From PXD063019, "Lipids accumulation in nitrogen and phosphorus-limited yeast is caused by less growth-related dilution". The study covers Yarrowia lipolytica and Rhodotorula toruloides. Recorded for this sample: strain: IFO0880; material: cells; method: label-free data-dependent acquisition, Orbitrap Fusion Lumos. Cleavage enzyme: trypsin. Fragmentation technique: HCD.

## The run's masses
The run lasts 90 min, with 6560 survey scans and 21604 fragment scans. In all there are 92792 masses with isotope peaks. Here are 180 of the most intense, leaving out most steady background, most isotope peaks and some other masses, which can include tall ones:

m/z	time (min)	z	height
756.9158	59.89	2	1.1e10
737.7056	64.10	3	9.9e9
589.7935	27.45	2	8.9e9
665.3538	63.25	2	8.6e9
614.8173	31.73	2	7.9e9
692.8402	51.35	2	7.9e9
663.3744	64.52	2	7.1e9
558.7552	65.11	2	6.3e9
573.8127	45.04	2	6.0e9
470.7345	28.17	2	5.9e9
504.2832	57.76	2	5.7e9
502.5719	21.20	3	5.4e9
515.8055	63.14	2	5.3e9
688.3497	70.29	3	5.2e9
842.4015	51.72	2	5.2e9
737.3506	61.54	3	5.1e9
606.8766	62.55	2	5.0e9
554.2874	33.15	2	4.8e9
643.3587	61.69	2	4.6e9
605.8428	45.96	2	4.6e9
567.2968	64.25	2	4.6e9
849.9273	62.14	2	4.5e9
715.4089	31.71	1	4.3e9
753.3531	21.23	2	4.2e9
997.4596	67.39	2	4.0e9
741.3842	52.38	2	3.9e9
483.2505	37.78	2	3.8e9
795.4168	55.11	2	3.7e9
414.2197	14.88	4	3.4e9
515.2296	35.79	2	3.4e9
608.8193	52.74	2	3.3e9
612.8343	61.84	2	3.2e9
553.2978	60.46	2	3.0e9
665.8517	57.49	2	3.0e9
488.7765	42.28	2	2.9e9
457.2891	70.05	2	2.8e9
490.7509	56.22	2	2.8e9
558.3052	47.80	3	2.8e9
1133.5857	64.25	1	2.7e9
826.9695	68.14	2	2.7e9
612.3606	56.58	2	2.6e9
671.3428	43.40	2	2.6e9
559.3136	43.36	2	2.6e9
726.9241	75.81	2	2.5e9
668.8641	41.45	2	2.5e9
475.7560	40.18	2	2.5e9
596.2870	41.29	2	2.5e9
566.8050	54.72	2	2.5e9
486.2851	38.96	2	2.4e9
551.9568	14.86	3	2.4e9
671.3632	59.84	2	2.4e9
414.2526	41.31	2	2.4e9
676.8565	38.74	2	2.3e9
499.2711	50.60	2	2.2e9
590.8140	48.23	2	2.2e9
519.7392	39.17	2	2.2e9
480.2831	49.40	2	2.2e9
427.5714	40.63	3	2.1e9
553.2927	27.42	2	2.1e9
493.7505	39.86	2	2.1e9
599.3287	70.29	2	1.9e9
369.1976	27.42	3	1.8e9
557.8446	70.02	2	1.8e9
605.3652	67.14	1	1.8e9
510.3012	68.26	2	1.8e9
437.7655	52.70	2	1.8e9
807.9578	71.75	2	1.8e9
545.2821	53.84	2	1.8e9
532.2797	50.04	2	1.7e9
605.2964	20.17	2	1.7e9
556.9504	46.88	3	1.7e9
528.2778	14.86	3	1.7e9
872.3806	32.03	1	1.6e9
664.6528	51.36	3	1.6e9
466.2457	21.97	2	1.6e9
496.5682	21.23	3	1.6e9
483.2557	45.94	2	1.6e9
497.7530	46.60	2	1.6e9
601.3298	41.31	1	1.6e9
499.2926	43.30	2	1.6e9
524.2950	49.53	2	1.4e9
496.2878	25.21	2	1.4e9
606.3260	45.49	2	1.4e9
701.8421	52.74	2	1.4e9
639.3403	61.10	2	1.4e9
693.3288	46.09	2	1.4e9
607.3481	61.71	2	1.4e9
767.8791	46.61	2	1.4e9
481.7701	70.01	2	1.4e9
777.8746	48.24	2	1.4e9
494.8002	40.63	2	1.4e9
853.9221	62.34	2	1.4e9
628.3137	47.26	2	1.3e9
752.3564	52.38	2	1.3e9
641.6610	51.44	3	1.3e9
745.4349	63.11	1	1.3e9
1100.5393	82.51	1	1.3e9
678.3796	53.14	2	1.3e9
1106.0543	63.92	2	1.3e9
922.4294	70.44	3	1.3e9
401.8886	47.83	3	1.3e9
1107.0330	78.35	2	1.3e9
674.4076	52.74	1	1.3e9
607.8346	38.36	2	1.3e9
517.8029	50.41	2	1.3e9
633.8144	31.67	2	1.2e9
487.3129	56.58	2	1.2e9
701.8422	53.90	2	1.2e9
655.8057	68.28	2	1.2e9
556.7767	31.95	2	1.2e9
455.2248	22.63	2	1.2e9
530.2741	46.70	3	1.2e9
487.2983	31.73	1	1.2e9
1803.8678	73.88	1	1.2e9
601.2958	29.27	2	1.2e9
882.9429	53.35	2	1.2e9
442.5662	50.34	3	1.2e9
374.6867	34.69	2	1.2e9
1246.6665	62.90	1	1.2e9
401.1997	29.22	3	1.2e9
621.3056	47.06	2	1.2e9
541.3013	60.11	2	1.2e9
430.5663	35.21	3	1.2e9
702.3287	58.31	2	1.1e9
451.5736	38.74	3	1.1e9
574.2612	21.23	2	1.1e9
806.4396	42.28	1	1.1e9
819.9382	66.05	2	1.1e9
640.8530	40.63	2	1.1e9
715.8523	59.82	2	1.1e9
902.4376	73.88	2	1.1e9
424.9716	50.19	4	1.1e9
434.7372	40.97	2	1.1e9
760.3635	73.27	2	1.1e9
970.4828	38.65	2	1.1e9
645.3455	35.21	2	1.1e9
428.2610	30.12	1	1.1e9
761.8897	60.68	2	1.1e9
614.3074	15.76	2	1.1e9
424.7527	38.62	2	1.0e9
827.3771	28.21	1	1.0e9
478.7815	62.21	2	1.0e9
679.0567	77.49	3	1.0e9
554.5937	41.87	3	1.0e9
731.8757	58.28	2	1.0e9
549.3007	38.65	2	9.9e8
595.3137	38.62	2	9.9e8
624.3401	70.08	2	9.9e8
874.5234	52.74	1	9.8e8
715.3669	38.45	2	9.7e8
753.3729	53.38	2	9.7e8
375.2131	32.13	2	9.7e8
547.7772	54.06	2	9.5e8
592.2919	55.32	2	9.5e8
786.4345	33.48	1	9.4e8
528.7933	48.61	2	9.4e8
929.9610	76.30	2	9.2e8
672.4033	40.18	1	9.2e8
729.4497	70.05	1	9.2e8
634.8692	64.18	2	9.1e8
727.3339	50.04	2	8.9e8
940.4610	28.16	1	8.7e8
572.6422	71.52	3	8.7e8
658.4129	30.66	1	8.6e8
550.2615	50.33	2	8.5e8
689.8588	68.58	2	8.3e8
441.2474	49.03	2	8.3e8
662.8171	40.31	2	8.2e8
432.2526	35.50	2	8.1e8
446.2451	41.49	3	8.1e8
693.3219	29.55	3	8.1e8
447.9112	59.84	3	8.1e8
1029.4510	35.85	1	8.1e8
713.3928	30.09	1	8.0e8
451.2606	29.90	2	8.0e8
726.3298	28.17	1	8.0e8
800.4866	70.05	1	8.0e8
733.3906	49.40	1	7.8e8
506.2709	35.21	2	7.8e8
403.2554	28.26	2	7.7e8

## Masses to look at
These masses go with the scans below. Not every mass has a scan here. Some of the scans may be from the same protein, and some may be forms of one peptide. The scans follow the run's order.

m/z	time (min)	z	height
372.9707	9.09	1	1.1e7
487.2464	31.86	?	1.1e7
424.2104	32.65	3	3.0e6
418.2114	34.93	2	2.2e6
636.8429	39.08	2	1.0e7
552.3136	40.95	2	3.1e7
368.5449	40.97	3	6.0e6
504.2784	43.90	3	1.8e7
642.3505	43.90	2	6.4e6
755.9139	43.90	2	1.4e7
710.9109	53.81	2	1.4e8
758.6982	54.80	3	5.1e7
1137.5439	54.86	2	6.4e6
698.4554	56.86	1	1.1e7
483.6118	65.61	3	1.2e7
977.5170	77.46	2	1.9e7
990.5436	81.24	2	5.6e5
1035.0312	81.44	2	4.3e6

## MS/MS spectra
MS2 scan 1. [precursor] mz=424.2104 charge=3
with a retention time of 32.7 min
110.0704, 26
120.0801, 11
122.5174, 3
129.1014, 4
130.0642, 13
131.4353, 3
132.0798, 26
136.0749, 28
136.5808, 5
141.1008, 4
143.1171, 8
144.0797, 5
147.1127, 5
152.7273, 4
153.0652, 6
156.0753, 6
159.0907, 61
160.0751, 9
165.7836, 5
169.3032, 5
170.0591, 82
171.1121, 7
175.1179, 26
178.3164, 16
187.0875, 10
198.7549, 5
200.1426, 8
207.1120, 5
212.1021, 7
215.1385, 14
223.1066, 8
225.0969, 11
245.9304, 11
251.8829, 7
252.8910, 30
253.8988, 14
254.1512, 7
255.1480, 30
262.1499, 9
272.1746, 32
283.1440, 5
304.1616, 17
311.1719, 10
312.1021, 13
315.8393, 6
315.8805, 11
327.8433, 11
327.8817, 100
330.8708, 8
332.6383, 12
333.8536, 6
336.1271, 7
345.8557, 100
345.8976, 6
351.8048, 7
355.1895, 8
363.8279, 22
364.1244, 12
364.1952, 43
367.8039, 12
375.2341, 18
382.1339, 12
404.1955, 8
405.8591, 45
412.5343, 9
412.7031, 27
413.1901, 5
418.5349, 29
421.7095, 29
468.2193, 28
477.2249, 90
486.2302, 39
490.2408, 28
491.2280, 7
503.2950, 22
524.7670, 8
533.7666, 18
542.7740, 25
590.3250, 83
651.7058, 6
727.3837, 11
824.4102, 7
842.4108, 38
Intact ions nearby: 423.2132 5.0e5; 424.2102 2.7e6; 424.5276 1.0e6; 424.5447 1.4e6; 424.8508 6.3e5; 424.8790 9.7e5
Ions assigned: y1 at 175.1179 | y2 at 262.1499 | y3 at 375.2341 | y4 at 503.2950 | y5 at 590.3250 | y6 at 727.3837 | y6^2+ at 364.1952 | y7 at 842.4108 | y7^2+ at 421.7095 | y8^2+ at 486.2302 | y9^2+ at 542.7740 | y6-H2O^2+ at 355.1895 | y7-H2O^2+ at 412.7031 | y8-H2O^2+ at 477.2249 | y9-H2O^2+ at 533.7666 | b5-NH3^2+ at 332.6383 | a2 at 272.1746 | p-NH3^3+ at 418.5349 | int HS at 225.0969 | int EN(deam)H-H2O at 364.1244 | int EN(deam)H at 382.1339 | imm H at 110.0704 | imm W at 159.0907
Leading candidate: WIEN(deam)HSQLSR (prob. 0.99)
Source protein: BY PROTMAP: gi|472582936|gb|EMS20598.1| aldo-keto reductase [Rhodosporidium toruloides NP11] gi|647396731|emb|CDR39204.1| RHTO0S04e02784g1_1 [Rhodosporidium toruloides] (FGENESH: predicted gene_9.244, A0A0K3CK25)

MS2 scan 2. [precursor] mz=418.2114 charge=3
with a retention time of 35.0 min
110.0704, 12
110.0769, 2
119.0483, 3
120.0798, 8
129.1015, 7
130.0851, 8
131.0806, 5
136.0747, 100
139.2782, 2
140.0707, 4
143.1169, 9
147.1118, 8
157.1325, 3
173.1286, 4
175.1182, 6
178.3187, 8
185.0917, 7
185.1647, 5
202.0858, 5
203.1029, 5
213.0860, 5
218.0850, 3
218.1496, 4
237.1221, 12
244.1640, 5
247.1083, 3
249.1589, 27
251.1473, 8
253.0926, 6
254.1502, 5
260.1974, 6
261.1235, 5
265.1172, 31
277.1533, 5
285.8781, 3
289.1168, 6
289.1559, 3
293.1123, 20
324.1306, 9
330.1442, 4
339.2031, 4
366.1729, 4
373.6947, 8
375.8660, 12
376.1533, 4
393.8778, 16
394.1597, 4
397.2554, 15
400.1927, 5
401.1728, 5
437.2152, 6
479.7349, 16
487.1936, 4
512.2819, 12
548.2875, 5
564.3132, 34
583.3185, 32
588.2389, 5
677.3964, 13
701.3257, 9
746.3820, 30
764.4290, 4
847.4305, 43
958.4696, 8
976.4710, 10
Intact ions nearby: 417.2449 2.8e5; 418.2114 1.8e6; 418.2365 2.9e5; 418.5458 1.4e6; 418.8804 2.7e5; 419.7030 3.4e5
Ions assigned: y1 at 147.1118 | y2 at 260.1974 | y3 at 397.2554 | y4 at 512.2819 | y5 at 583.3185 | y6 at 746.3820 | y6^2+ at 373.6947 | y7 at 847.4305 | y8 at 976.4710 | b2 at 277.1533 | y1-H2O at 129.1015 | y1-NH3 at 130.0851 | y8-H2O at 958.4696 | y8-H2O^2+ at 479.7349 | a2 at 249.1589 | int TY-CO at 237.1221 | int TY-H2O at 247.1083 | int DH at 253.0926 | int TY at 265.1172 | int YE at 293.1123 | int ADH at 324.1306 | int YET at 394.1597 | int ADHL at 437.2152 | int YADH at 487.1936 | imm H at 110.0704 | imm Y at 136.0747
Leading candidate: IYETYADHLK (prob. 0.99)
Source protein: Trafficking protein particle complex subunit (Rt10032_c08g3518, A0A511KGJ9)

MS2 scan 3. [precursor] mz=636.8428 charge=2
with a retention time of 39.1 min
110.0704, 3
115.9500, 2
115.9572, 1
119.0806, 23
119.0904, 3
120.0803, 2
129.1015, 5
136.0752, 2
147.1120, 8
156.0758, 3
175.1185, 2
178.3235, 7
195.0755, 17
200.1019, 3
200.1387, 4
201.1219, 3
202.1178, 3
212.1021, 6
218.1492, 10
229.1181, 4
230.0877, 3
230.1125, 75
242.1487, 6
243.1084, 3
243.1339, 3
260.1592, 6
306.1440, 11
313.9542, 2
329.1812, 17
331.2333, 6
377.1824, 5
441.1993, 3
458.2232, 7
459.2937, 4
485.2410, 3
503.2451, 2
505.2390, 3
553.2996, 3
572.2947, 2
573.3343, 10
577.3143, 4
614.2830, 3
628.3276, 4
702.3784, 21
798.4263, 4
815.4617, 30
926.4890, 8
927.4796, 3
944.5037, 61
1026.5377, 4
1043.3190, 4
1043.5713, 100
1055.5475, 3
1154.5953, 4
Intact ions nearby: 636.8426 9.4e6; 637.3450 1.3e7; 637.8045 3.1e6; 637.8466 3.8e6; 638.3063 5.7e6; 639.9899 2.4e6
Ions assigned: y1 at 147.1120 | y2 at 218.1492 | y3 at 331.2333 | y4 at 459.2937 | y5 at 573.3343 | y6 at 702.3784 | y7 at 815.4617 | y8 at 944.5037 | y9 at 1043.5713 | b2 at 230.1125 | b3 at 329.1812 | b4 at 458.2232 | y1-H2O at 129.1015 | y2-H2O at 200.1387 | y2-NH3 at 201.1219 | y7-NH3 at 798.4263 | y8-H2O at 926.4890 | y8-NH3 at 927.4796 | y9-NH3 at 1026.5377 | y10-NH3 at 1154.5953 | y10-H2O^2+ at 577.3143 | b2-H2O at 212.1021 | b4-NH3 at 441.1993 | b5-H2O at 553.2996 | a2 at 202.1178 | p-NH3^2+ at 628.3276 | int VE at 229.1181 | int QI at 242.1487 | int NQ at 243.1084 | int EL at 243.1339
Leading candidate: TQVELENQIAK (prob. 0.99)
Source protein: BY PROTMAP: gi|472585755|gb|EMS23306.1| voltage-dependent ion-selective channel [Rhodosporidium toruloides NP11] gi|647400558|emb|CDR46128.1| RHTO0S12e00760g1_1 [Rhodosporidium toruloides] (FGENESH: predicted gene_14.240, A0A0K3CMF3)

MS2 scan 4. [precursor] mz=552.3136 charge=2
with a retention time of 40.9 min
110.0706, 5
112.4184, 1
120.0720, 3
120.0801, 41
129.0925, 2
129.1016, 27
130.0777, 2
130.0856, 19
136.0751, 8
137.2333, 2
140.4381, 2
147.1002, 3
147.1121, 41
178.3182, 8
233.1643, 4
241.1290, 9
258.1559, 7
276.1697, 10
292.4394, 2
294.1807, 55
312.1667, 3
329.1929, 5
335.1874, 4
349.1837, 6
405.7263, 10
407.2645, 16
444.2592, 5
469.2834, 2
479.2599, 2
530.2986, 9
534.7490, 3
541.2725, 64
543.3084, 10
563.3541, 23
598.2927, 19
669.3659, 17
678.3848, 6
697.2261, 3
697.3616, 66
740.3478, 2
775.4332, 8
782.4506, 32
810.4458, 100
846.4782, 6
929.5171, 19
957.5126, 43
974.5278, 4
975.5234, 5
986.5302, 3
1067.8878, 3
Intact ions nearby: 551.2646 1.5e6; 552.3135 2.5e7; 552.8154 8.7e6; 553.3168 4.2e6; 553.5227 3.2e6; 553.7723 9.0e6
Ions assigned: y1 at 147.1121 | y2 at 294.1807 | y3 at 407.2645 | y5 at 563.3541 | y6 at 678.3848 | y7 at 775.4332 | y8 at 846.4782 | b2 at 258.1559 | b3 at 329.1929 | b5 at 541.2725 | b6 at 598.2927 | b7 at 697.3616 | b7^2+ at 349.1837 | b8 at 810.4458 | b8^2+ at 405.7263 | b9 at 957.5126 | b9^2+ at 479.2599 | y1-H2O at 129.1016 | y1-NH3 at 130.0856 | y2-H2O at 276.1697 | b2-NH3 at 241.1290 | b3-NH3 at 312.1667 | a7 at 669.3659 | a8 at 782.4506 | a9 at 929.5171 | p-H2O^2+ at 543.3084 | imm F at 120.0801
Leading candidate: TRAPN(deam)GVLFK (prob. 0.99)
Source protein: BY PROTMAP: gi|472585755|gb|EMS23306.1| voltage-dependent ion-selective channel [Rhodosporidium toruloides NP11] gi|647400558|emb|CDR46128.1| RHTO0S12e00760g1_1 [Rhodosporidium toruloides] (FGENESH: predicted gene_14.240, A0A0K3CMF3)

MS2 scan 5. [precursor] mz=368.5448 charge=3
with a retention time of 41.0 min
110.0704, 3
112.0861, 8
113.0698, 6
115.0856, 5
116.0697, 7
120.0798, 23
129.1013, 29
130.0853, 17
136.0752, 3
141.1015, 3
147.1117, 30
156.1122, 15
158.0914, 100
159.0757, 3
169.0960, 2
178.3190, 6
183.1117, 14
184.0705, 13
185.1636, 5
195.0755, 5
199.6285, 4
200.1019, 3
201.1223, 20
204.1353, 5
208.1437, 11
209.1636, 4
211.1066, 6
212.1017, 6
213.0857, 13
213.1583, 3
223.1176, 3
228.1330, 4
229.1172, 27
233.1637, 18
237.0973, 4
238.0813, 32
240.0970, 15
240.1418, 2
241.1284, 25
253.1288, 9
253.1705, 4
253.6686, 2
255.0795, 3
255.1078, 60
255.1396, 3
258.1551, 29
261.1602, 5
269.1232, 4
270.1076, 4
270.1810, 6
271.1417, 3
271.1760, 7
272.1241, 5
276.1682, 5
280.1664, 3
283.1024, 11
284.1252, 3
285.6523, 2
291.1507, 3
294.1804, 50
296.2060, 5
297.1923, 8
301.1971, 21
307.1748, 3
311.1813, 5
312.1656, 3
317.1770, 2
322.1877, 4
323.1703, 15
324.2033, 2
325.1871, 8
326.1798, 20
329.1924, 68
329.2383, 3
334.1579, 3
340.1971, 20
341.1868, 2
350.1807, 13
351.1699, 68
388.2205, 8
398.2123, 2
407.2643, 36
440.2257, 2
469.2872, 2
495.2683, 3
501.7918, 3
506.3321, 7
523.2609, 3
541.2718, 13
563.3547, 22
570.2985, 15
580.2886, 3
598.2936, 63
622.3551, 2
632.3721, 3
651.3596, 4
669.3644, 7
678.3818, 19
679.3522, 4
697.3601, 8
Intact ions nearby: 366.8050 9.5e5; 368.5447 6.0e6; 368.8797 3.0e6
The same neutral mass as scan 4, at another charge and at about the same time. The peaks in common include that scan's b5, b6, b7, y1, y2, y3, y5 and y6.
Ions assigned: y1 at 147.1117 | y2 at 294.1804 | y3 at 407.2643 | y3^2+ at 204.1353 | y4 at 506.3321 | y4^2+ at 253.6686 | y5 at 563.3547 | y6 at 678.3818 | y7^2+ at 388.2205 | y9^2+ at 501.7918 | b2 at 258.1551 | b3 at 329.1924 | b5 at 541.2718 | b5^2+ at 271.1417 | b6 at 598.2936 | b7 at 697.3601 | y1-H2O at 129.1013 | y1-NH3 at 130.0853 | y2-H2O at 276.1682 | b2-H2O at 240.1418 | b2-NH3 at 241.1284 | b3-H2O at 311.1813 | b3-NH3 at 312.1656 | b5-H2O at 523.2609 | b7-H2O at 679.3522 | a3 at 301.1971 | a6 at 570.2985 | a7 at 669.3644 | int PN(deam)G at 270.1076 | int GVL at 270.1810 | int N(deam)GV at 272.1241 | int APN(deam) at 284.1252 | int RAPN(deam) at 440.2257 | imm R-NH3 at 112.0861 | imm F at 120.0798
Leading candidate: TRAPN(deam)GVLFK (prob. 0.99)
Source protein: BY PROTMAP: gi|472585755|gb|EMS23306.1| voltage-dependent ion-selective channel [Rhodosporidium toruloides NP11] gi|647400558|emb|CDR46128.1| RHTO0S12e00760g1_1 [Rhodosporidium toruloides] (FGENESH: predicted gene_14.240, A0A0K3CMF3)

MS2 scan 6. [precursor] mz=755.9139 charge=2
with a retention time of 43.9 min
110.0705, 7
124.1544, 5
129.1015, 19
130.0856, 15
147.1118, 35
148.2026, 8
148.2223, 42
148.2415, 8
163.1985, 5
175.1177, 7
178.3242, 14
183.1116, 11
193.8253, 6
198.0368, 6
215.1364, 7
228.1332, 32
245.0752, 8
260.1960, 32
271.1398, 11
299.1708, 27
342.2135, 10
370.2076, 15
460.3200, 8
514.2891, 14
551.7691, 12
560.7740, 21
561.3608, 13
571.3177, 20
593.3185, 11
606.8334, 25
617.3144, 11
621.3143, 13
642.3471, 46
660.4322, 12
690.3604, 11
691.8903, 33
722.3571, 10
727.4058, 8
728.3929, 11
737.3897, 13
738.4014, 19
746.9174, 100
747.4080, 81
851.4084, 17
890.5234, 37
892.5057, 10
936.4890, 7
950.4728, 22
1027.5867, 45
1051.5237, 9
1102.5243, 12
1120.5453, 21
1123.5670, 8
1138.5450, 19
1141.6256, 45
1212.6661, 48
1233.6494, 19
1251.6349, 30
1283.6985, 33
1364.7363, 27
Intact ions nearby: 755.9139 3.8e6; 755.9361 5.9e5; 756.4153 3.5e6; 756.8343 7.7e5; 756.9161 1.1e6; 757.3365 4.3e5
Ions assigned: y1 at 147.1118 | y2 at 260.1960 | y4 at 460.3200 | y5 at 561.3608 | y6 at 660.4322 | y8 at 890.5234 | y9 at 1027.5867 | y9^2+ at 514.2891 | y10 at 1141.6256 | y10^2+ at 571.3177 | y11 at 1212.6661 | y11^2+ at 606.8334 | y12 at 1283.6985 | y12^2+ at 642.3471 | y13^2+ at 691.8903 | y14^2+ at 727.4058 | b3 at 228.1332 | b4 at 299.1708 | b5 at 370.2076 | b7 at 621.3143 | b8 at 722.3571 | b9 at 851.4084 | b10 at 950.4728 | b11 at 1051.5237 | b12 at 1138.5450 | b13 at 1251.6349 | b14 at 1364.7363 | y1-H2O at 129.1015 | y1-NH3 at 130.0856 | b12-H2O at 1120.5453 | b12-H2O^2+ at 560.7740 | b13-H2O^2+ at 617.3144 | a5 at 342.2135 | a7 at 593.3185 | p-H2O^2+ at 746.9174 | p-NH3^2+ at 747.4080 | imm H at 110.0705
Leading candidate: GAVAANHTEVTSLIK (prob. 0.99)
Source protein: Glycerol-3-phosphate dehydrogenase (FGENESH: predicted gene_14.256, A0A0K3CQV9)

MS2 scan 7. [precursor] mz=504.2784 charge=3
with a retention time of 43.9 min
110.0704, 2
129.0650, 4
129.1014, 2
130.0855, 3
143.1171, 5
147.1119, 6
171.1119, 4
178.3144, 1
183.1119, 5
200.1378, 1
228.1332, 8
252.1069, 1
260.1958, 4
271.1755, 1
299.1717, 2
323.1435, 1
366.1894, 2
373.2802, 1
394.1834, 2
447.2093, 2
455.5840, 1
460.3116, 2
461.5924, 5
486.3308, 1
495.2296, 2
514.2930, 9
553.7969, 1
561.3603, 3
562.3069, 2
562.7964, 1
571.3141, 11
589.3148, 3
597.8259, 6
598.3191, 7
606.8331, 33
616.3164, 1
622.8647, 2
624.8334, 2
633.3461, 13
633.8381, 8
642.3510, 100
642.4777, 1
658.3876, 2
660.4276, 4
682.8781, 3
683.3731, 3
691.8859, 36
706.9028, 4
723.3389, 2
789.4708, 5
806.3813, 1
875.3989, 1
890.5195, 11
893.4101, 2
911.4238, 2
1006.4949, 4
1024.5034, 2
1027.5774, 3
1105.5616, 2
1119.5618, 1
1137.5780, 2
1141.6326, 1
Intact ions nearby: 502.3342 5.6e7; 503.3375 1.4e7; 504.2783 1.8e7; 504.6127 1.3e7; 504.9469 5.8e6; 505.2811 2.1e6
The same neutral mass as scan 6, at another charge and at about the same time. Shared peaks include that scan's y6, y8, y9, y9^2+, y10^2+, y11^2+, y12^2+ and y13^2+.
Ions assigned: y1 at 147.1119 | y2 at 260.1958 | y3 at 373.2802 | y4 at 460.3116 | y5 at 561.3603 | y6 at 660.4276 | y7 at 789.4708 | y8 at 890.5195 | y9 at 1027.5774 | y9^2+ at 514.2930 | y10^2+ at 571.3141 | y11^2+ at 606.8331 | y12^2+ at 642.3510 | y13^2+ at 691.8859 | y13^3+ at 461.5924 | b2 at 129.0650 | b3 at 228.1332 | b4 at 299.1717 | y1-H2O at 129.1014 | y1-NH3 at 130.0855 | y10-H2O^2+ at 562.3069 | y10-NH3^2+ at 562.7964 | y11-H2O^2+ at 597.8259 | y11-NH3^2+ at 598.3191 | y12-H2O^2+ at 633.3461 | y12-NH3^2+ at 633.8381 | y13-H2O^2+ at 682.8781 | y13-NH3^2+ at 683.3731 | a3 at 200.1378 | a4 at 271.1755 | int AV-CO at 143.1171 | int AV at 171.1119 | int NH at 252.1069 | int ANH at 323.1435 | int AANH at 394.1834 | imm H at 110.0704
Leading candidate: GAVAANHTEVTSLIK (prob. 0.99)
Source protein: Glycerol-3-phosphate dehydrogenase (FGENESH: predicted gene_14.256, A0A0K3CQV9)

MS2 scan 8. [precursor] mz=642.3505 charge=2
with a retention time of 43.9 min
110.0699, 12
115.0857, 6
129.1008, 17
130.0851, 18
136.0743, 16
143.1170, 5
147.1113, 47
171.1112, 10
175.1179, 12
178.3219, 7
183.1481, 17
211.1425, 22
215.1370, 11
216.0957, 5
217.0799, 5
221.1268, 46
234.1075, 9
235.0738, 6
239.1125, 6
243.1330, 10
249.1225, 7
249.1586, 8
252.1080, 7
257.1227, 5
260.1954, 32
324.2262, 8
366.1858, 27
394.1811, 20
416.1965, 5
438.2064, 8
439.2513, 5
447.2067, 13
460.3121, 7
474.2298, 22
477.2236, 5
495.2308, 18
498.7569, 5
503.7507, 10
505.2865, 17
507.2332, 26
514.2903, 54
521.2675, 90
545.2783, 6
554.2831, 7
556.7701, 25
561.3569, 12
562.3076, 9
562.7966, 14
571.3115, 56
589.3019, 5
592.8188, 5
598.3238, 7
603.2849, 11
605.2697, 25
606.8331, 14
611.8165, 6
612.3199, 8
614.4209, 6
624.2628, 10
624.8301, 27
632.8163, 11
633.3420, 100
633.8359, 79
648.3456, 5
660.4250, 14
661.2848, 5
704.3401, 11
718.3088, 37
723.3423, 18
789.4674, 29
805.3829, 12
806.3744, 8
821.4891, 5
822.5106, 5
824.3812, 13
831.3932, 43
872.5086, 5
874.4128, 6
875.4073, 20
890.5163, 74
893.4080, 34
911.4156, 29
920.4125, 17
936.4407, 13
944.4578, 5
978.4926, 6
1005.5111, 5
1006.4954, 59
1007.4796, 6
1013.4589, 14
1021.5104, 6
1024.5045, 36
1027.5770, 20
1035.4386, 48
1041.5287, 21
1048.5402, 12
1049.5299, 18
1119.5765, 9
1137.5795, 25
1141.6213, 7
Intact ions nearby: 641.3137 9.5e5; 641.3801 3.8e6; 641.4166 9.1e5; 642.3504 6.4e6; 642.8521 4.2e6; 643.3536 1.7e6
Compared with scan 6, the neutral mass is about 227.13 Da lighter. The two peak together, so the shorter may have broken off the longer in the ion source. The peaks in common include that scan's y5, y6, y8, y9, y9^2+, y10, y10^2+ and y11^2+. Moved by the same mass: that scan's b7 to 394.1811 (b4 here), b8 to 495.2308 (b5 here), b10 to 723.3423 (b7 here), b11 to 824.3812 (b8 here), b12 to 911.4156 (b9 here).
Ions assigned: y1 at 147.1113 | y2 at 260.1954 | y4 at 460.3121 | y5 at 561.3569 | y6 at 660.4250 | y7 at 789.4674 | y8 at 890.5163 | y9 at 1027.5770 | y9^2+ at 514.2903 | y10 at 1141.6213 | y10^2+ at 571.3115 | y11^2+ at 606.8331 | b3 at 257.1227 | b4 at 394.1811 | b5 at 495.2308 | b6 at 624.2628 | b7 at 723.3423 | b8 at 824.3812 | b9 at 911.4156 | b10 at 1024.5045 | b11 at 1137.5795 | y1-H2O at 129.1008 | y1-NH3 at 130.0851 | y8-H2O at 872.5086 | y9-H2O^2+ at 505.2865 | y10-H2O^2+ at 562.3076 | y10-NH3^2+ at 562.7966 | y11-NH3^2+ at 598.3238 | b3-H2O at 239.1125 | b5-H2O at 477.2236 | b8-H2O at 806.3744 | b9-H2O at 893.4080 | b9-H2O^2+ at 447.2067 | b10-H2O at 1006.4954 | b10-NH3 at 1007.4796 | b10-H2O^2+ at 503.7507 | b11-H2O at 1119.5765 | a2 at 115.0857 | a4 at 366.1858 | p-H2O^2+ at 633.3420 | p-NH3^2+ at 633.8359 | int NH at 252.1080 | imm H at 110.0699
Leading candidate: AANHTEVTSLIK (prob. 0.99)
Source protein: Glycerol-3-phosphate dehydrogenase (FGENESH: predicted gene_14.256, A0A0K3CQV9)

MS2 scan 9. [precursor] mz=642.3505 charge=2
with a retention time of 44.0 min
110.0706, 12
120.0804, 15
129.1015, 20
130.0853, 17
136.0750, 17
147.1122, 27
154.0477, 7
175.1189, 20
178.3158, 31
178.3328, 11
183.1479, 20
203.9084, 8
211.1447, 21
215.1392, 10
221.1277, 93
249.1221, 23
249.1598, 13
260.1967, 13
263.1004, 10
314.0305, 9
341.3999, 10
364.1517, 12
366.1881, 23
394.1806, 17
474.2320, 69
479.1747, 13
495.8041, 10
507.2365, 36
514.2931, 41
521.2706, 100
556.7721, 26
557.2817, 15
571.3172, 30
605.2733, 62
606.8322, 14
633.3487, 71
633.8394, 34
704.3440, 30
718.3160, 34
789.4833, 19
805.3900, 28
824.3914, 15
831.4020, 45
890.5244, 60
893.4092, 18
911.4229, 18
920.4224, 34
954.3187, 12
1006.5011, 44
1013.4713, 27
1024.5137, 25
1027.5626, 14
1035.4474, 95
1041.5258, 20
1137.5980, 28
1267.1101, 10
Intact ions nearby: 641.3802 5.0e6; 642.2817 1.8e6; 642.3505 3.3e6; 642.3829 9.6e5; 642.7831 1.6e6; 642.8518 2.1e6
Same precursor as scan 8 and at about the same time. Shared peaks include that scan's y1, y2, y7, y8, y9, y9^2+, y10^2+ and y11^2+.
Ions assigned: y1 at 147.1122 | y2 at 260.1967 | y7 at 789.4833 | y8 at 890.5244 | y9 at 1027.5626 | y9^2+ at 514.2931 | y10^2+ at 571.3172 | y11^2+ at 606.8322 | b4 at 394.1806 | b8 at 824.3914 | b9 at 911.4229 | b10 at 1024.5137 | b11 at 1137.5980 | y1-H2O at 129.1015 | y1-NH3 at 130.0853 | b9-H2O at 893.4092 | b10-H2O at 1006.5011 | a4 at 366.1881 | p-H2O^2+ at 633.3487 | p-NH3^2+ at 633.8394 | imm H at 110.0706
Leading candidate: AANHTEVTSLIK (prob. 0.99)
Source protein: Glycerol-3-phosphate dehydrogenase (FGENESH: predicted gene_14.256, A0A0K3CQV9)

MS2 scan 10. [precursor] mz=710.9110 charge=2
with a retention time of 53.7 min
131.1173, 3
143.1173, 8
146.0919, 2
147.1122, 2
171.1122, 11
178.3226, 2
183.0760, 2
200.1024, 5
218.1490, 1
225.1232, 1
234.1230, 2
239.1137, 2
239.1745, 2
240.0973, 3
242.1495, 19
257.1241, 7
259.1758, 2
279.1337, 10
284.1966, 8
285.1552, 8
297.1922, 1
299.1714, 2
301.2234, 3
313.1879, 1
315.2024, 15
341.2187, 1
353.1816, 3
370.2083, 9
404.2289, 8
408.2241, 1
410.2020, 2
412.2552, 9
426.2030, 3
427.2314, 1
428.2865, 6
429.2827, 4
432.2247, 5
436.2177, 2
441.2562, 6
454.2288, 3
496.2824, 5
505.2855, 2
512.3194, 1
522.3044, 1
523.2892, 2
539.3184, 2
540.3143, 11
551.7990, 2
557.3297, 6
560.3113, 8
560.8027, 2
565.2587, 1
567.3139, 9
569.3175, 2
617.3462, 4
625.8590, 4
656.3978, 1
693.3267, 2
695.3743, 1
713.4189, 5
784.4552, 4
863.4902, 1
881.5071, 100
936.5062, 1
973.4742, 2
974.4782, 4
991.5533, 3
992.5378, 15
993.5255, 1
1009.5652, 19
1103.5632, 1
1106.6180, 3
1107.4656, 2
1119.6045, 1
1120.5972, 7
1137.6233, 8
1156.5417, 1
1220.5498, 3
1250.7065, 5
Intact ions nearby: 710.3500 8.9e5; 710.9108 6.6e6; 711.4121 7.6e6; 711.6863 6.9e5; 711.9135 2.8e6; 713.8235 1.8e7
Ions assigned: y1 at 147.1122 | y2 at 218.1490 | y3 at 315.2024 | y4 at 428.2865 | y5 at 557.3297 | y6 at 656.3978 | y7 at 713.4189 | y8 at 784.4552 | y9 at 881.5071 | y9^2+ at 441.2562 | y10 at 1009.5652 | y10^2+ at 505.2855 | y11 at 1137.6233 | y11^2+ at 569.3175 | y12 at 1250.7065 | y12^2+ at 625.8590 | b2 at 171.1122 | b3 at 284.1966 | b4 at 412.2552 | b5 at 540.3143 | b10 at 993.5255 | b11 at 1106.6180 | y3-H2O at 297.1922 | y5-H2O at 539.3184 | y9-H2O at 863.4902 | y10-H2O at 991.5533 | y10-NH3 at 992.5378 | y10-H2O^2+ at 496.2824 | y11-H2O at 1119.6045 | y11-NH3 at 1120.5972 | y11-H2O^2+ at 560.3113 | y11-NH3^2+ at 560.8027 | y12-NH3^2+ at 617.3462 | b5-H2O at 522.3044 | b5-NH3 at 523.2892 | a2 at 143.1173 | a5 at 512.3194 | int LQ at 242.1495 | int QQ at 257.1241 | int VLQ at 341.2187 | int LQQ at 370.2083 | int PAGVE at 454.2288 | int PAGVEL at 567.3139
Leading candidate: AVLQQPAGVELPAK (prob. 0.99)
Source protein: Proteophosphoglycan ppg4 (FGENESH: predicted gene_7.2, A0A0K3CKM2)

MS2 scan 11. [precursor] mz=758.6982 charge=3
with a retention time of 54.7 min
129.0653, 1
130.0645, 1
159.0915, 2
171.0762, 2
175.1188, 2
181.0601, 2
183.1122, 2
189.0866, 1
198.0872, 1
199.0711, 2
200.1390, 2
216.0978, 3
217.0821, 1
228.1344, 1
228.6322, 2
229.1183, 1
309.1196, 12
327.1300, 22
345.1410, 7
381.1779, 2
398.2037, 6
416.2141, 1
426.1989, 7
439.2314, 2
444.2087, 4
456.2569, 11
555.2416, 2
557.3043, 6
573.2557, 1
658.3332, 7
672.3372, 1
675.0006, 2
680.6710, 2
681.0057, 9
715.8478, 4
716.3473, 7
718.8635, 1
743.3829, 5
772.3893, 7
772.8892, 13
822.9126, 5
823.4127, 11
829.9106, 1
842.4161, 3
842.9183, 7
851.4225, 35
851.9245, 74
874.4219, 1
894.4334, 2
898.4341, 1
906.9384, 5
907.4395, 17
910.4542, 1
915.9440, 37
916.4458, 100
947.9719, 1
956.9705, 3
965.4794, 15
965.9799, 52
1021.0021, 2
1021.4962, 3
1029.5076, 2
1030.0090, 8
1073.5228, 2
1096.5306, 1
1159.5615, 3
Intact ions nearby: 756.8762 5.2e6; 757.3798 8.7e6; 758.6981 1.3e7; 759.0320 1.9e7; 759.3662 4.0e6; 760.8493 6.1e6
Ions assigned: y1 at 175.1188 | y4 at 456.2569 | y4^2+ at 228.6322 | y5 at 557.3043 | y6 at 743.3829 | y7 at 874.4219 | y10 at 1159.5615 | y11^2+ at 658.3332 | y12^2+ at 715.8478 | y13^2+ at 772.3893 | y14^2+ at 822.9126 | y15^2+ at 851.4225 | y16^2+ at 915.9440 | y17^2+ at 965.4794 | y18^2+ at 1029.5076 | b2 at 217.0821 | b3 at 345.1410 | b4 at 444.2087 | b5 at 573.2557 | y4-NH3 at 439.2314 | y15-H2O^2+ at 842.4161 | y15-NH3^2+ at 842.9183 | y16-H2O^2+ at 906.9384 | y16-NH3^2+ at 907.4395 | y17-NH3^2+ at 956.9705 | y18-NH3^2+ at 1021.0021 | b2-H2O at 199.0711 | b3-H2O at 327.1300 | b4-H2O at 426.1989 | b5-H2O at 555.2416 | a2 at 189.0866 | a4 at 416.2141 | int SQ-H2O at 198.0872 | int QV-CO at 200.1390 | int SQ at 216.0978 | int QV at 228.1344 | int VE at 229.1183 | imm W at 159.0915 | y14^2+ iso1 at 823.4127 | y18-NH3^2+ iso1 at 1021.4962
Leading candidate: ESQVEGTLDRPSTMWTPPSR (prob. 0.99)
Source protein: Glycerol-3-phosphate dehydrogenase (FGENESH: predicted gene_14.256, A0A0K3CQV9)

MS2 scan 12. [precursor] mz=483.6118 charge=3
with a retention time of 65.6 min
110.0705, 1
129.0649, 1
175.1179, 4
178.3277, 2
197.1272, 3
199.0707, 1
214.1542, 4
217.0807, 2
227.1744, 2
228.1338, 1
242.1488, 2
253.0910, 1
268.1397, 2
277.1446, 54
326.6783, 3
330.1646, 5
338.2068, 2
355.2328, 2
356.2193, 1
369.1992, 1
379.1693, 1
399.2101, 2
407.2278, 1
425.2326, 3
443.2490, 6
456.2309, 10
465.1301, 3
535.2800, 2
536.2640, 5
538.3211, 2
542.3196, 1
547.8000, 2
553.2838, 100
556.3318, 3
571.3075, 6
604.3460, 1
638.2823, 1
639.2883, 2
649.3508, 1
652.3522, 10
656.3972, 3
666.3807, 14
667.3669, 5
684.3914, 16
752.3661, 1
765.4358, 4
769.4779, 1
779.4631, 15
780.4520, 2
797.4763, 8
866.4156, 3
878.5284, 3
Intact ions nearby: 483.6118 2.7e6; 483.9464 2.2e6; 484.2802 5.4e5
Ions assigned: y1 at 175.1179 | y3 at 399.2101 | y4 at 456.2309 | y5 at 553.2838 | y5^2+ at 277.1446 | y6 at 652.3522 | y6^2+ at 326.6783 | y7 at 765.4358 | y10^2+ at 547.8000 | y11^2+ at 604.3460 | b2 at 242.1488 | b3 at 355.2328 | b5 at 571.3075 | b6 at 684.3914 | b7 at 797.4763 | y5-H2O^2+ at 268.1397 | b3-NH3 at 338.2068 | b6-H2O at 666.3807 | b6-NH3 at 667.3669 | b7-H2O at 779.4631 | b7-NH3 at 780.4520 | a2 at 214.1542 | a6 at 656.3972 | a7 at 769.4779 | int VP at 197.1272 | int SE-H2O at 199.0707 | int SE at 217.0807 | int IL at 227.1744 | int LSE at 330.1646 | int ELL at 356.2193 | int PGSH at 379.1693 | int ILSE at 443.2490 | imm H at 110.0705
Leading candidate: QILSELLVPGSHR (prob. 0.99)
Source protein: Magnesium-dependent phosphatase-1 (FGENESH: predicted gene_8.144, A0A0K3CHK6)

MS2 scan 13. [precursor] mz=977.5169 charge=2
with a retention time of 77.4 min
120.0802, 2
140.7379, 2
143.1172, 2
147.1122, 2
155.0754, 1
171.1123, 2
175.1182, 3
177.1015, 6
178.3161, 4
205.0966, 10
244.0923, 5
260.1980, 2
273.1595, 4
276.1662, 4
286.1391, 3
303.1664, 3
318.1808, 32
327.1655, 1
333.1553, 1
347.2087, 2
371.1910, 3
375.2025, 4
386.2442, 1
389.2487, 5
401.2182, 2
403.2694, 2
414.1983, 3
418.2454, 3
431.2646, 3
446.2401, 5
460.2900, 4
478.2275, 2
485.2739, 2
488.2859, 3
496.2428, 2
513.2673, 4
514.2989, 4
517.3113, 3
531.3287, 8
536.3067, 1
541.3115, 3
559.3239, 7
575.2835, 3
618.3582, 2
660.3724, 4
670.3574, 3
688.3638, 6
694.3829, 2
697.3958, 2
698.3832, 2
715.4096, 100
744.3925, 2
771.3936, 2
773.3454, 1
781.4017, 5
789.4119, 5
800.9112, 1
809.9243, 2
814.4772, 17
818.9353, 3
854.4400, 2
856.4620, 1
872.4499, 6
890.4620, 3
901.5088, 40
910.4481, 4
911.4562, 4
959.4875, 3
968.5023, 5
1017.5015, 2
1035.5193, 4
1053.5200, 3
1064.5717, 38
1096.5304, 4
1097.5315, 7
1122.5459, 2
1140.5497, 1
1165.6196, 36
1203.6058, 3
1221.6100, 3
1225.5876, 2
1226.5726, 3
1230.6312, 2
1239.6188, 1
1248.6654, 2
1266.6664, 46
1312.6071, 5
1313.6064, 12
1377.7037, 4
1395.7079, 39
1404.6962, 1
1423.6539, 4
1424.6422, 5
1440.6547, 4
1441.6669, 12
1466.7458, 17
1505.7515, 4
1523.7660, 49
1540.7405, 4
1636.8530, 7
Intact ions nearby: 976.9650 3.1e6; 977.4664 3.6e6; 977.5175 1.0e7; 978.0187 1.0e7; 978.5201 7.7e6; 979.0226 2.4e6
Ions assigned: y1 at 175.1182 | y2 at 276.1662 | y3 at 389.2487 | y4 at 460.2900 | y5 at 517.3113 | y6 at 618.3582 | y7 at 715.4096 | y8 at 814.4772 | y9 at 901.5088 | y10 at 1064.5717 | y11 at 1165.6196 | y12 at 1266.6664 | y13 at 1395.7079 | y14 at 1466.7458 | y15 at 1523.7660 | y16 at 1636.8530 | y16^2+ at 818.9353 | b2 at 205.0966 | b3 at 318.1808 | b4 at 431.2646 | b5 at 488.2859 | b6 at 559.3239 | b7 at 688.3638 | b8 at 789.4119 | b9 at 890.4620 | b10 at 1053.5200 | b11 at 1140.5497 | b12 at 1239.6188 | y7-H2O at 697.3958 | y7-NH3 at 698.3832 | y12-H2O at 1248.6654 | y13-H2O at 1377.7037 | y15-H2O at 1505.7515 | y16-H2O^2+ at 809.9243 | b6-H2O at 541.3115 | b7-H2O at 670.3574 | b9-H2O at 872.4499 | b10-H2O at 1035.5193 | b11-H2O at 1122.5459 | b12-H2O at 1221.6100 | a2 at 177.1015 | a4 at 403.2694 | a6 at 531.3287 | a7 at 660.3724 | p-H2O^2+ at 968.5023 | int LG-CO at 143.1172 | int LG at 171.1123 | int PTGA at 327.1655 | int LGAE at 371.1910 | imm F at 120.0802
Leading candidate: GFLLGAETTYSVPTGAITR (prob. 0.99)
Source protein: BY PROTMAP: gi|472585755|gb|EMS23306.1| voltage-dependent ion-selective channel [Rhodosporidium toruloides NP11] gi|647400558|emb|CDR46128.1| RHTO0S12e00760g1_1 [Rhodosporidium toruloides] (FGENESH: predicted gene_14.240, A0A0K3CMF3)

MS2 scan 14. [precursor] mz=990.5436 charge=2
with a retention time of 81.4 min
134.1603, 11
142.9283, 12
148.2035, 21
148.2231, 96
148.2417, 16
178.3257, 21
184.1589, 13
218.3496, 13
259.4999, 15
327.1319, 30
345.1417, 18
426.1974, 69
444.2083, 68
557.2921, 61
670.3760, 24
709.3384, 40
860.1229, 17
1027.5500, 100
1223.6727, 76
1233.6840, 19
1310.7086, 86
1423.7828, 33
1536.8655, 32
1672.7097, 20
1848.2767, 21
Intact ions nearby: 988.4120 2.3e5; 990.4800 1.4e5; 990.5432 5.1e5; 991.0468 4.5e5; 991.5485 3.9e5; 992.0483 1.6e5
Ions assigned: y9 at 1027.5500 | y11 at 1223.6727 | y12 at 1310.7086 | y13 at 1423.7828 | y14 at 1536.8655 | b3 at 345.1417 | b4 at 444.2083 | b5 at 557.2921 | b6 at 670.3760 | b3-H2O at 327.1319 | b4-H2O at 426.1974
Leading candidate: (ac)-SNTVLISPVPPSWKDLGK (prob. 0.90)
Source protein: BY PROTMAP: gi|472585755|gb|EMS23306.1| voltage-dependent ion-selective channel [Rhodosporidium toruloides NP11] gi|647400558|emb|CDR46128.1| RHTO0S12e00760g1_1 [Rhodosporidium toruloides] (FGENESH: predicted gene_14.240, A0A0K3CMF3)

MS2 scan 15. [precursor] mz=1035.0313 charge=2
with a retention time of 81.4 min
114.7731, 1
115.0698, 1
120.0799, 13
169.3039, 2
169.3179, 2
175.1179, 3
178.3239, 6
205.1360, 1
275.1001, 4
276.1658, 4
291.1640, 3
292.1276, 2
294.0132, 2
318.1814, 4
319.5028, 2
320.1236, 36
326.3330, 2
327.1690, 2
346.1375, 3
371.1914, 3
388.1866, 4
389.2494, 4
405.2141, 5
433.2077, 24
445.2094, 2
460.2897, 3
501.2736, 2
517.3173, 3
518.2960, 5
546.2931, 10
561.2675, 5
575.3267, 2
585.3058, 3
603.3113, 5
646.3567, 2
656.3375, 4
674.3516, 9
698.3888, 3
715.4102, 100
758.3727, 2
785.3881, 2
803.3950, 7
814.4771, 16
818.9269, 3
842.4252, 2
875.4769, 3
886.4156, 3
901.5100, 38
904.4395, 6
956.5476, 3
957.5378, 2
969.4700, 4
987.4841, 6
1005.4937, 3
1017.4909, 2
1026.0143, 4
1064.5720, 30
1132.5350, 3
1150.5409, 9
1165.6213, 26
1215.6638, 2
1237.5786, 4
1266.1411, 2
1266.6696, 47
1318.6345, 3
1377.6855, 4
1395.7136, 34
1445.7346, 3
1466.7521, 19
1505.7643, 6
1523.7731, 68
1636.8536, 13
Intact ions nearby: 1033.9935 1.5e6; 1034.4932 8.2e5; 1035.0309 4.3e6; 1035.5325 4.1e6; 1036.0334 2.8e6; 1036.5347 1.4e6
Compared with scan 13, the neutral mass is about 115.03 Da heavier. The peaks in common include that scan's y10, y11, y12, y13, y14, y15, y16 and y16^2+. Shifted by that mass: that scan's b2 to 320.1236 (b3 here), b3 to 433.2077 (b4 here), b4 to 546.2931 (b5 here), b5 to 603.3113 (b6 here), b6 to 674.3516 (b7 here).
Ions assigned: y1 at 175.1179 | y2 at 276.1658 | y3 at 389.2494 | y4 at 460.2897 | y7 at 715.4102 | y8 at 814.4771 | y9 at 901.5100 | y10 at 1064.5720 | y11 at 1165.6213 | y12 at 1266.6696 | y13 at 1395.7136 | y14 at 1466.7521 | y15 at 1523.7731 | y16 at 1636.8536 | y16^2+ at 818.9269 | y17^2+ at 875.4769 | b3 at 320.1236 | b4 at 433.2077 | b5 at 546.2931 | b6 at 603.3113 | b7 at 674.3516 | b8 at 803.3950 | b9 at 904.4395 | b10 at 1005.4937 | y7-NH3 at 698.3888 | y13-H2O at 1377.6855 | y15-H2O at 1505.7643 | b6-H2O at 585.3058 | b7-H2O at 656.3375 | b8-H2O at 785.3881 | b10-H2O at 987.4841 | b11-H2O at 1150.5409 | b12-H2O at 1237.5786 | a3 at 292.1276 | a4 at 405.2141 | a5 at 518.2960 | a7 at 646.3567 | p-H2O^2+ at 1026.0143 | int GFL at 318.1814 | int PTGA at 327.1690 | int LGAE at 371.1914 | imm F at 120.0799
Leading candidate: DGFLLGAETTYSVPTGAITR (prob. 0.99)
Source protein: BY PROTMAP: gi|472585755|gb|EMS23306.1| voltage-dependent ion-selective channel [Rhodosporidium toruloides NP11] gi|647400558|emb|CDR46128.1| RHTO0S12e00760g1_1 [Rhodosporidium toruloides] (FGENESH: predicted gene_14.240, A0A0K3CMF3)

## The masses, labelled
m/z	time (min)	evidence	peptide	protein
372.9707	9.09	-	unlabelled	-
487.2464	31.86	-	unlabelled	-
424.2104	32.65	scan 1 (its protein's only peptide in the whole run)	WIEN(deam)HSQLSR	BY PROTMAP: gi|472582936|gb|EMS20598.1| aldo-keto reductase [Rhodosporidium toruloides NP11] gi|647396731|emb|CDR39204.1| RHTO0S04e02784g1_1 [Rhodosporidium toruloides] (A0A0K3CK25) (rests on one peptide)
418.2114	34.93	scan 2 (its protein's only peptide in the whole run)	IYETYADHLK	Trafficking protein particle complex subunit (A0A511KGJ9) (rests on one peptide)
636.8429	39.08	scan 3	TQVELENQIAK	BY PROTMAP: gi|472585755|gb|EMS23306.1| voltage-dependent ion-selective channel [Rhodosporidium toruloides NP11] gi|647400558|emb|CDR46128.1| RHTO0S12e00760g1_1 [Rhodosporidium toruloides] (A0A0K3CMF3)
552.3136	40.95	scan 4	TRAPN(deam)GVLFK	BY PROTMAP: gi|472585755|gb|EMS23306.1| voltage-dependent ion-selective channel [Rhodosporidium toruloides NP11] gi|647400558|emb|CDR46128.1| RHTO0S12e00760g1_1 [Rhodosporidium toruloides] (A0A0K3CMF3)
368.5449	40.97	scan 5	TRAPN(deam)GVLFK	BY PROTMAP: gi|472585755|gb|EMS23306.1| voltage-dependent ion-selective channel [Rhodosporidium toruloides NP11] gi|647400558|emb|CDR46128.1| RHTO0S12e00760g1_1 [Rhodosporidium toruloides] (A0A0K3CMF3)
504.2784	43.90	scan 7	GAVAANHTEVTSLIK	Glycerol-3-phosphate dehydrogenase (A0A0K3CQV9)
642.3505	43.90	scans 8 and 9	AANHTEVTSLIK	Glycerol-3-phosphate dehydrogenase (A0A0K3CQV9)
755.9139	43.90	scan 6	GAVAANHTEVTSLIK	Glycerol-3-phosphate dehydrogenase (A0A0K3CQV9)
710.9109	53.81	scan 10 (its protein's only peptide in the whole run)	AVLQQPAGVELPAK	Proteophosphoglycan ppg4 (A0A0K3CKM2) (rests on one peptide)
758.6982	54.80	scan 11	ESQVEGTLDRPSTMWTPPSR	Glycerol-3-phosphate dehydrogenase (A0A0K3CQV9)
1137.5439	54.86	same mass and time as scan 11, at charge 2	ESQVEGTLDRPSTMWTPPSR	Glycerol-3-phosphate dehydrogenase (A0A0K3CQV9)
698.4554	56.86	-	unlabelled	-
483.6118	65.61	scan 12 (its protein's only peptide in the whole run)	QILSELLVPGSHR	Magnesium-dependent phosphatase-1 (A0A0K3CHK6) (rests on one peptide)
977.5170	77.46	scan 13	GFLLGAETTYSVPTGAITR	BY PROTMAP: gi|472585755|gb|EMS23306.1| voltage-dependent ion-selective channel [Rhodosporidium toruloides NP11] gi|647400558|emb|CDR46128.1| RHTO0S12e00760g1_1 [Rhodosporidium toruloides] (A0A0K3CMF3)
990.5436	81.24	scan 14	(ac)-SNTVLISPVPPSWKDLGK	BY PROTMAP: gi|472585755|gb|EMS23306.1| voltage-dependent ion-selective channel [Rhodosporidium toruloides NP11] gi|647400558|emb|CDR46128.1| RHTO0S12e00760g1_1 [Rhodosporidium toruloides] (A0A0K3CMF3)
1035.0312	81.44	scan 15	DGFLLGAETTYSVPTGAITR	BY PROTMAP: gi|472585755|gb|EMS23306.1| voltage-dependent ion-selective channel [Rhodosporidium toruloides NP11] gi|647400558|emb|CDR46128.1| RHTO0S12e00760g1_1 [Rhodosporidium toruloides] (A0A0K3CMF3)

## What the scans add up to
- Scans 3, 4, 5, 13, 14 and 15: 5 peptides of BY PROTMAP: gi|472585755|gb|EMS23306.1| voltage-dependent ion-selective channel [Rhodosporidium toruloides NP11] gi|647400558|emb|CDR46128.1| RHTO0S12e00760g1_1 [Rhodosporidium toruloides] (FGENESH: predicted gene_14.240, A0A0K3CMF3). These scans cover residues 2-19, 40-49, 90-100 and 153-172 of its 292 residues.
- Scans 6, 7, 8, 9 and 11: 3 peptides of Glycerol-3-phosphate dehydrogenase (FGENESH: predicted gene_14.256, A0A0K3CQV9). These scans cover residues 2-21 and 272-286 of its 1351 residues.